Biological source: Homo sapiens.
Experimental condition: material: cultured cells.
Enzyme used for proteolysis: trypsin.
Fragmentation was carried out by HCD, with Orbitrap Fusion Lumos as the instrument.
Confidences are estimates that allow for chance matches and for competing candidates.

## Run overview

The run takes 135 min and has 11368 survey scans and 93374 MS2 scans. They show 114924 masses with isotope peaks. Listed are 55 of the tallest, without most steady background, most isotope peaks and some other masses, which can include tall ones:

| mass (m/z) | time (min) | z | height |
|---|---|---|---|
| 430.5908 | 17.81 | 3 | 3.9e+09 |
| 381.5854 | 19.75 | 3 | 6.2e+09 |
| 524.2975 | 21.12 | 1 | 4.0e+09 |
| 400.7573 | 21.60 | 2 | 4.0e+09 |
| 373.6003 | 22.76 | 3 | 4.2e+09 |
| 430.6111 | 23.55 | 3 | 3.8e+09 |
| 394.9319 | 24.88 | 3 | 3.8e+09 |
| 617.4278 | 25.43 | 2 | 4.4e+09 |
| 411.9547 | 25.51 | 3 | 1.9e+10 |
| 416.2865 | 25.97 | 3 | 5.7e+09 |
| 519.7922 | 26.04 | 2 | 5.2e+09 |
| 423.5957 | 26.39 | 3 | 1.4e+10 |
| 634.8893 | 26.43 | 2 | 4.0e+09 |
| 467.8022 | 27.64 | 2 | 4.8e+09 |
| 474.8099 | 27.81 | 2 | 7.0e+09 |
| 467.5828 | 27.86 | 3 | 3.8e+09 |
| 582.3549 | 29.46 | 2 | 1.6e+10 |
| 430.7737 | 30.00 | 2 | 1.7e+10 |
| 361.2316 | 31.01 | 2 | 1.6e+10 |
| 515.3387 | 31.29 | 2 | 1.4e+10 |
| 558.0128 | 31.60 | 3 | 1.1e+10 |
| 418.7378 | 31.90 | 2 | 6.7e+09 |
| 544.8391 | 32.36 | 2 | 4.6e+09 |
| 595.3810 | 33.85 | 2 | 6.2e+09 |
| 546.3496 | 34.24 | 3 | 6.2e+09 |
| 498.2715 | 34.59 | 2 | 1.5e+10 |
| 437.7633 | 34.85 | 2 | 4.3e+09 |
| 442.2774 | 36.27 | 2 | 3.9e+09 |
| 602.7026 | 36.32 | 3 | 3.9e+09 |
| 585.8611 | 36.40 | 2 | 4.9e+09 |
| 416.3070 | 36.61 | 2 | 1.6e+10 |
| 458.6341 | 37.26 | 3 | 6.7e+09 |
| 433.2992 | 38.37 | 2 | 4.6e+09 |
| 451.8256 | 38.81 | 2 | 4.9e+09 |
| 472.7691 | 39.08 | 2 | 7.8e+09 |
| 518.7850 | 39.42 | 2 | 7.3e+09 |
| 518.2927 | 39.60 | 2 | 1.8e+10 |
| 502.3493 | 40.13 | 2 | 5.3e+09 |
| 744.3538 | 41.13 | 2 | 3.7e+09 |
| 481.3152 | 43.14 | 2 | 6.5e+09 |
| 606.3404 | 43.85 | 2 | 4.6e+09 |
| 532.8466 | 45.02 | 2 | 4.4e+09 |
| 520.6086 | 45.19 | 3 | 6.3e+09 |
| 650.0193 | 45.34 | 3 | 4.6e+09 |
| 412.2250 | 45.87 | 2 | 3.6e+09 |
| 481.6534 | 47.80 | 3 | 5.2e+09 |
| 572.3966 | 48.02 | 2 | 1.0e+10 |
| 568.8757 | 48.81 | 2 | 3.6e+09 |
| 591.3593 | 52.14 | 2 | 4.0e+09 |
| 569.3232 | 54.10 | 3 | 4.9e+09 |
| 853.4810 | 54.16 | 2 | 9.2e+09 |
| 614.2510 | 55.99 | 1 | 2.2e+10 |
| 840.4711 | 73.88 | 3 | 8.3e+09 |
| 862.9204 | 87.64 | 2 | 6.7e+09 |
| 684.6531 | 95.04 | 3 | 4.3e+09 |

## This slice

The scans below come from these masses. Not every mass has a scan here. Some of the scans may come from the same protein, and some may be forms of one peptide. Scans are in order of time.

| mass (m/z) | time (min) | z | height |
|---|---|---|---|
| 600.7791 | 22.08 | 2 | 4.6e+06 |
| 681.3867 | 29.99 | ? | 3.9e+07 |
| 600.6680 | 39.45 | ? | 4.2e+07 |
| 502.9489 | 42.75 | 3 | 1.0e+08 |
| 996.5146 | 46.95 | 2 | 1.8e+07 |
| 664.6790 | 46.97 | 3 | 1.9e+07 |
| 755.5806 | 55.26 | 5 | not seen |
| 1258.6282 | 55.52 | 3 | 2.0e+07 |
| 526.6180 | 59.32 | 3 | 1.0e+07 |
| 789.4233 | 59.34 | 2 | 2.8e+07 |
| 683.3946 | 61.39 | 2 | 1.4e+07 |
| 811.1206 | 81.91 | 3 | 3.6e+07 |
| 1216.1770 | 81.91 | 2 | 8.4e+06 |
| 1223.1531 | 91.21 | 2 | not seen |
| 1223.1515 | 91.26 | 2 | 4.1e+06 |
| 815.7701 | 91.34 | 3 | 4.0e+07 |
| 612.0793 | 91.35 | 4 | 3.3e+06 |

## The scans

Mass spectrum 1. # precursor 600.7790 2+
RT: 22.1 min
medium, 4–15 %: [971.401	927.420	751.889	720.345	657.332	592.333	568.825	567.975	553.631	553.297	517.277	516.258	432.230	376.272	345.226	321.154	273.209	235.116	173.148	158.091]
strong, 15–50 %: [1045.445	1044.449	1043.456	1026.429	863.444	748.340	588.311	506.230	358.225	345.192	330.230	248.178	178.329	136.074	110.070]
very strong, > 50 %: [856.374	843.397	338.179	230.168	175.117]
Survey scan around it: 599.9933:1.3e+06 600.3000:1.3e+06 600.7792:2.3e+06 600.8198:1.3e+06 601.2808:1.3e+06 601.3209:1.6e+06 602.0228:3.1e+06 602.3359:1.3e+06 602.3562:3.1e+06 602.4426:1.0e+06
Assignment: [TMT6plex]-DATAC[Carbamidomethyl]YDR (98%)
Peak identities: 175.117 = y1, 345.192 = b1, 517.277 = b3, 588.311 = b4, 748.340 = b5, 1026.429 = b7, 158.091 = y1-NH3, 720.345 = a5, 136.074 = immonium Y, 230.168 = cleaved tag

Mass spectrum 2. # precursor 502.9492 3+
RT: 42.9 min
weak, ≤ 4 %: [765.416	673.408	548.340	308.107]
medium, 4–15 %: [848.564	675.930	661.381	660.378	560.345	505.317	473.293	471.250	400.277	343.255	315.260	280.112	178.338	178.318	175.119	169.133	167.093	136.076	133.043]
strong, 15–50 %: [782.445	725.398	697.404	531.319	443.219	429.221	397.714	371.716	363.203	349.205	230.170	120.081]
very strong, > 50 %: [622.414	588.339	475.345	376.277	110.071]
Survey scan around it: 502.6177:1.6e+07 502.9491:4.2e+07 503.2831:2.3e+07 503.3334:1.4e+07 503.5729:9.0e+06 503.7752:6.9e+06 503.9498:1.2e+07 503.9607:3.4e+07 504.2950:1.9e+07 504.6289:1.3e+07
Assignment: [TMT6plex]-LGMGHC[Carbamidomethyl]FVK[TMT6plex] (99%)
Peak identities: 376.277 = y1, 475.345 = y2, 622.414 = y3, 782.445 = y4, 343.255 = b1, 400.277 = b2, 531.319 = b3, 588.339 = b4, 725.398 = b5, 363.203 = b5++, 443.219 = b6++, 765.416 = y4-NH3, 315.260 = a1, 560.345 = a4, 697.404 = a5, 280.112 = int. C[Carbamidomethyl]F-CO, 308.107 = int. C[Carbamidomethyl]F, 110.071 = immonium H, 120.081 = immonium F, 133.043 = immonium C(cam), 230.170 = cleaved tag

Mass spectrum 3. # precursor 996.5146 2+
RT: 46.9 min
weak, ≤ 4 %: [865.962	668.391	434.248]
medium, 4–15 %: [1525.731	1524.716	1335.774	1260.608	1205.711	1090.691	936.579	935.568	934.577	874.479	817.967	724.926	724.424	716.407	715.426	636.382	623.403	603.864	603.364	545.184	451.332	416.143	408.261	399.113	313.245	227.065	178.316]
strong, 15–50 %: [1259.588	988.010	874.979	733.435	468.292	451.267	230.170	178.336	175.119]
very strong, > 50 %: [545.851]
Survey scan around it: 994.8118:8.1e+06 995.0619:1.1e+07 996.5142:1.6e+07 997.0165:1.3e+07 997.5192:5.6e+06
Assignment: [Acetyl]-SDNGELEDK[TMT6plex]PPAPPVR (99%)
Peak identities: 175.119 = y1, 468.292 = y4, 636.382 = y6, 733.435 = y7, 1090.691 = y8, 545.851 = y8++, 1205.711 = y9, 603.364 = y9++, 724.424 = y11++, 874.479 = y14++, 416.143 = b4, 545.184 = b5, 1259.588 = b9, 451.267 = y4-NH3, 716.407 = y7-NH3, 715.426 = y11-H2O++, 865.962 = y14-NH3++, 227.065 = b2-H2O, 399.113 = b4-NH3, 988.010 = p-NH3++, 623.403 = int. K[TMT6plex]PPA, 230.170 = cleaved tag, 603.864 = y9++ 13C, 724.926 = y11++ 13C, 874.979 = y14++ 13C

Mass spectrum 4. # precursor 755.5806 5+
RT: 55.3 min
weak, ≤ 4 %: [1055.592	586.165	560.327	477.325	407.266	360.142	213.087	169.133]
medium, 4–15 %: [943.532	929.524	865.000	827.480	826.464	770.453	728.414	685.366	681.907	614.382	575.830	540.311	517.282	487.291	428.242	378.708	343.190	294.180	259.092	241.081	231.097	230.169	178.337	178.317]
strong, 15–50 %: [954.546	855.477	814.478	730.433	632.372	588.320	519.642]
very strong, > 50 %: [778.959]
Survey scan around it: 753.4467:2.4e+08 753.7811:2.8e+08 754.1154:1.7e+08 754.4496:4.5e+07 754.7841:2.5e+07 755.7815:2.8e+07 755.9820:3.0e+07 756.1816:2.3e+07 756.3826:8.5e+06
Assignment: [TMT6plex]-GTEAPAVVTEEEDDDEETAPPVIAPRPDHTK[TMT6plex] (99%)
Peak identities: 477.325 = y2, 614.382 = y3, 826.464 = y5, 540.311 = y7++, 575.830 = y8++, 632.372 = y9++, 681.907 = y10++, 730.433 = y11++, 487.291 = y11+++, 778.959 = y12++, 519.642 = y12+++, 814.478 = y13++, 865.000 = y14++, 929.524 = y15++, 517.282 = b3, 588.320 = b4, 685.366 = b5, 855.477 = b7, 954.546 = b8, 1055.592 = b9, 770.453 = y12-NH3++, 560.327 = a4, 827.480 = a7, 213.087 = int. PD, 231.097 = int. TE, 241.081 = int. EE-H2O, 259.092 = int. EE, 294.180 = int. PPV, 360.142 = int. TEE, 407.266 = int. PPVI, 230.169 = cleaved tag

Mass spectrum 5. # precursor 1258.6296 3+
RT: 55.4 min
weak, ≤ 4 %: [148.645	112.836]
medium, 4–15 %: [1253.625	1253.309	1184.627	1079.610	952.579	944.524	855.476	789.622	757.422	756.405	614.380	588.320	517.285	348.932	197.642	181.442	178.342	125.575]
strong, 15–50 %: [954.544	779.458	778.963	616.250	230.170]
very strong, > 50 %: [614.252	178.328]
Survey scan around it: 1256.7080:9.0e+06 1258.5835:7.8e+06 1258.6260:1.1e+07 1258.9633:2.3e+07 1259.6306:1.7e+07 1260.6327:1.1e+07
The same neutral mass as scan 4, in a different charge state and at about the same time. Shared peaks include that scan's b3, b4, b7, b8, y3 and y12++.
Assignment: [TMT6plex]-GTEAPAVVTEEEDDDEETAPPVIAPRPDHTK[TMT6plex] (90%)
Peak identities: 614.380 = y3, 1079.610 = y7, 778.963 = y12++, 517.285 = b3, 588.320 = b4, 756.405 = b6, 855.476 = b7, 954.544 = b8, 1184.627 = b10, 230.170 = cleaved tag, 779.458 = y12++ 13C

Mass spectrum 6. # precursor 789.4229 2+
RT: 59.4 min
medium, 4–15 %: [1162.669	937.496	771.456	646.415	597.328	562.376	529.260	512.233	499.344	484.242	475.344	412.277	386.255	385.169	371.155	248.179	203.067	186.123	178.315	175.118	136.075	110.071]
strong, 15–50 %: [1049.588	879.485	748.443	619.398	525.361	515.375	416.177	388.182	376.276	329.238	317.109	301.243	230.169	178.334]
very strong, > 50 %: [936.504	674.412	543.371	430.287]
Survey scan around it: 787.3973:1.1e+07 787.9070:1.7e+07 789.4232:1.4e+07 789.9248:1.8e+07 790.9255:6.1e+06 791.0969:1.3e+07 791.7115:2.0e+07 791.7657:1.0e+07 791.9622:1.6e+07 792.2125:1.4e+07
Assignment: SDNVLLGMEGSVK[TMT6plex] (99%)
Peak identities: 376.276 = y1, 475.344 = y2, 562.376 = y3, 619.398 = y4, 748.443 = y5, 879.485 = y6, 936.504 = y7, 1049.588 = y8, 1162.669 = y9, 203.067 = b2, 317.109 = b3, 416.177 = b4, 529.260 = b5, 512.233 = b5-NH3, 388.182 = a4, 230.169 = cleaved tag

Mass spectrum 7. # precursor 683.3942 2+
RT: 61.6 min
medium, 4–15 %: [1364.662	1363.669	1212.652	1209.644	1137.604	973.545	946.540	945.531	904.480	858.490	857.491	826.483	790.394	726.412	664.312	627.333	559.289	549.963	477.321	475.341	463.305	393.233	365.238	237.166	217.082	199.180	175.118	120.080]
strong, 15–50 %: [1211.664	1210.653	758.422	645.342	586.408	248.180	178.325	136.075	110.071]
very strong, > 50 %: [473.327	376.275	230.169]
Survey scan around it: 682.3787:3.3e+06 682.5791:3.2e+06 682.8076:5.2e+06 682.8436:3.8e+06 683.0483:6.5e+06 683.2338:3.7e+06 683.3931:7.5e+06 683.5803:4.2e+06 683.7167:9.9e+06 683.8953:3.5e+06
Assignment: [TMT6plex]-YFSYLSK[TMT6plex] (99%)
Peak identities: 376.275 = y1, 463.305 = y2, 826.483 = y5, 973.545 = y6, 393.233 = b1, 627.333 = b3, 790.394 = b4, 365.238 = a1, 120.080 = immonium F, 136.075 = immonium Y, 230.169 = cleaved tag

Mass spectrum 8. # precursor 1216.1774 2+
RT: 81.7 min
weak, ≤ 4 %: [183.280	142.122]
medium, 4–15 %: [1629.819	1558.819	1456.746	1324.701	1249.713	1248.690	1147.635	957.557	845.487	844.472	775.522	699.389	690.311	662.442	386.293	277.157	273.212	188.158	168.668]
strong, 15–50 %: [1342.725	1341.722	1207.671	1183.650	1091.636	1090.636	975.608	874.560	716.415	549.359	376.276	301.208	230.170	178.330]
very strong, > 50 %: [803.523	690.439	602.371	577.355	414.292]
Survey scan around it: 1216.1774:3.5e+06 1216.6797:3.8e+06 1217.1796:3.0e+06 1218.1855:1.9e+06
Assignment: [TMT6plex]-ALYLIATN[Deamidated]GTPELQNPEK[TMT6plex] (99%)
Peak identities: 376.276 = y1, 602.371 = y3, 716.415 = y4, 844.472 = y5, 957.557 = y6, 1183.650 = y8, 1341.722 = y10, 1456.746 = y11, 301.208 = b1, 414.292 = b2, 577.355 = b3, 690.439 = b4, 803.523 = b5, 874.560 = b6, 975.608 = b7, 1090.636 = b8, 699.389 = y4-NH3, 1324.701 = y10-NH3, 273.212 = a1, 386.293 = a2, 549.359 = a3, 662.442 = a4, 1207.671 = p-NH3++, 277.157 = int. LY, 230.170 = cleaved tag, 1091.636 = b8 13C, 1342.725 = y10 13C

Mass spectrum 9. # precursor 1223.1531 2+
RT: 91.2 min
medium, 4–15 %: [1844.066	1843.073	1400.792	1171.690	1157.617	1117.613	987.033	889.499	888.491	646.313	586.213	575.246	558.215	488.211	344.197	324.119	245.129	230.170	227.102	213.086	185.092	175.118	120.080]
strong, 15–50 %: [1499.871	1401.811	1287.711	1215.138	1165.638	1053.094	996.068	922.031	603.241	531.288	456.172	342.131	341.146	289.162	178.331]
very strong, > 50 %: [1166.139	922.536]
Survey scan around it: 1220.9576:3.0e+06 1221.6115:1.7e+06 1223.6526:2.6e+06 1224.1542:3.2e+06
Assignment: DPENFPFVVLGNK[TMT6plex]IDLENR (99%)
Peak identities: 175.118 = y1, 289.162 = y2, 531.288 = y4, 646.313 = y5, 1287.711 = y9, 1400.792 = y10, 1499.871 = y11, 1843.073 = y14, 922.031 = y14++, 1165.638 = y18++, 213.086 = b2, 342.131 = b3, 456.172 = b4, 603.241 = b5, 324.119 = b3-H2O, 586.213 = b5-NH3, 185.092 = a2, 575.246 = a5, 227.102 = int. PE, 245.129 = int. FP, 341.146 = int. PEN, 344.197 = int. PFV, 488.211 = int. PENF, 120.080 = immonium F, 230.170 = cleaved tag, 1844.066 = y14 13C

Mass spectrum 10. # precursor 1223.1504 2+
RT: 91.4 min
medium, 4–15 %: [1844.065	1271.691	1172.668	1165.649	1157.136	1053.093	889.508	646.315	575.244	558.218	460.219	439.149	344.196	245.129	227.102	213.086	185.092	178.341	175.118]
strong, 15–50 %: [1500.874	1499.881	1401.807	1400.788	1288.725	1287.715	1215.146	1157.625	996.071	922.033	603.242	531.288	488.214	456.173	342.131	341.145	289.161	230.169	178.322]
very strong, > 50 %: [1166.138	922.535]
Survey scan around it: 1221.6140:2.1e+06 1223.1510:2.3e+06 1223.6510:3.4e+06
The same precursor as scan 9 and at about the same time. Recurring here: scan 9's y2, y4, y5, y9, y10, y11, y14++ and y18++.
Assignment: DPENFPFVVLGNK[TMT6plex]IDLENR (99%)
Peak identities: 175.118 = y1, 289.161 = y2, 531.288 = y4, 646.315 = y5, 1287.715 = y9, 1400.788 = y10, 1499.881 = y11, 922.033 = y14++, 1165.649 = y18++, 213.086 = b2, 342.131 = b3, 456.173 = b4, 603.242 = b5, 1157.136 = y18-NH3++, 439.149 = b4-NH3, 185.092 = a2, 575.244 = a5, 341.145 = int. PEN, 344.196 = int. PFV, 488.214 = int. PENF, 230.169 = cleaved tag, 1288.725 = y9 13C, 1500.874 = y11 13C

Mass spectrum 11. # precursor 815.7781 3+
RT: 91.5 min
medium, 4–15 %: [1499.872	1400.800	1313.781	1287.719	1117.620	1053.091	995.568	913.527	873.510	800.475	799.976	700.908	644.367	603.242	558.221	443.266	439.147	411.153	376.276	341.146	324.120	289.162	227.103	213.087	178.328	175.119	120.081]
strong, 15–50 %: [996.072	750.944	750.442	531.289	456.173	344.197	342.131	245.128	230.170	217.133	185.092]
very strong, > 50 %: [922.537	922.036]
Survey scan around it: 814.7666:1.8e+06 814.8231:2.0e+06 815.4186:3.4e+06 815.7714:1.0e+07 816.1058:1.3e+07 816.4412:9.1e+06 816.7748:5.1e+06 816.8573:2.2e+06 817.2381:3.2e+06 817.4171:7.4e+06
Same neutral mass as scan 9, at another charge and at about the same time. The peaks in common include that scan's b5, y1, y2, y4, y9, y10, y11 and y14++.
Assignment: DPENFPFVVLGNK[TMT6plex]IDLENR (90%)
Peak identities: 175.119 = y1, 289.162 = y2, 531.289 = y4, 1287.719 = y9, 644.367 = y9++, 1400.800 = y10, 700.908 = y10++, 1499.872 = y11, 750.442 = y11++, 799.976 = y12++, 873.510 = y13++, 922.036 = y14++, 995.568 = y15++, 213.087 = b2, 342.131 = b3, 456.173 = b4, 603.242 = b5, 913.527 = y14-NH3++, 324.120 = b3-H2O, 439.147 = b4-NH3, 185.092 = a2, 217.133 = int. FP-CO, 227.103 = int. PE, 245.128 = int. FP, 341.146 = int. PEN, 344.197 = int. PFV, 443.266 = int. PFVV, 120.081 = immonium F, 230.170 = cleaved tag, 750.944 = y11++ 13C, 800.475 = y12++ 13C, 922.537 = y14++ 13C, 996.072 = y15++ 13C

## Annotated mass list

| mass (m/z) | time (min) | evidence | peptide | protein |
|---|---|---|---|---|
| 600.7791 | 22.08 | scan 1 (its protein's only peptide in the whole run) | [TMT6plex]-DATAC[Carbamidomethyl]YDR | ATR (rests on one peptide) |
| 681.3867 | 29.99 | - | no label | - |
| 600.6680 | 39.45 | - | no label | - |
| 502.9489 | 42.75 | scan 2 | [TMT6plex]-LGMGHC[Carbamidomethyl]FVK[TMT6plex] | CTR9 |
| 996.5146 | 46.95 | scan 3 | [Acetyl]-SDNGELEDK[TMT6plex]PPAPPVR | PAK2 |
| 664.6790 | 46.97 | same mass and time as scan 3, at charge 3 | [Acetyl]-SDNGELEDK[TMT6plex]PPAPPVR | PAK2 |
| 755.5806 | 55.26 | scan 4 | [TMT6plex]-GTEAPAVVTEEEDDDEETAPPVIAPRPDHTK[TMT6plex] | PAK2 |
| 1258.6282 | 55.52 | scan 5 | [TMT6plex]-GTEAPAVVTEEEDDDEETAPPVIAPRPDHTK[TMT6plex] | PAK2 |
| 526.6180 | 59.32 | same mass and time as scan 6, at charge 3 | SDNVLLGMEGSVK[TMT6plex] | PAK2 |
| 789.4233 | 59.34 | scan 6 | SDNVLLGMEGSVK[TMT6plex] | PAK2 |
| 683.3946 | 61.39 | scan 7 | [TMT6plex]-YFSYLSK[TMT6plex] | CTR9 |
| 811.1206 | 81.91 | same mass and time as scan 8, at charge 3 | [TMT6plex]-ALYLIATN[Deamidated]GTPELQNPEK[TMT6plex] | PAK2 (or a close relative) |
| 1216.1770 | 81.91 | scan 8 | [TMT6plex]-ALYLIATN[Deamidated]GTPELQNPEK[TMT6plex] | PAK2 (or a close relative) |
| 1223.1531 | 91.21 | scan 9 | DPENFPFVVLGNK[TMT6plex]IDLENR | RAB7A |
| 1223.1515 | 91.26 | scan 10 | DPENFPFVVLGNK[TMT6plex]IDLENR | RAB7A |
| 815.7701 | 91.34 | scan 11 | DPENFPFVVLGNK[TMT6plex]IDLENR | RAB7A |
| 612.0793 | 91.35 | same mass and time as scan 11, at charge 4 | DPENFPFVVLGNK[TMT6plex]IDLENR | RAB7A |

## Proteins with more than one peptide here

- Scans 2 and 7: 2 peptides of RNA polymerase-associated protein CTR9 homolog (CTR9, Q6PD62). These scans cover residues 202-210 and 792-798 of its 1173 residues.
- Scans 3, 4, 5, 6 and 8: 4 peptides of Serine/threonine-protein kinase PAK 2 (PAK2, Q13177). These scans cover residues 2-17, 161-191, 371-383 and 451-468 of its 524 residues. 1 of the peptides could also come from a close relative.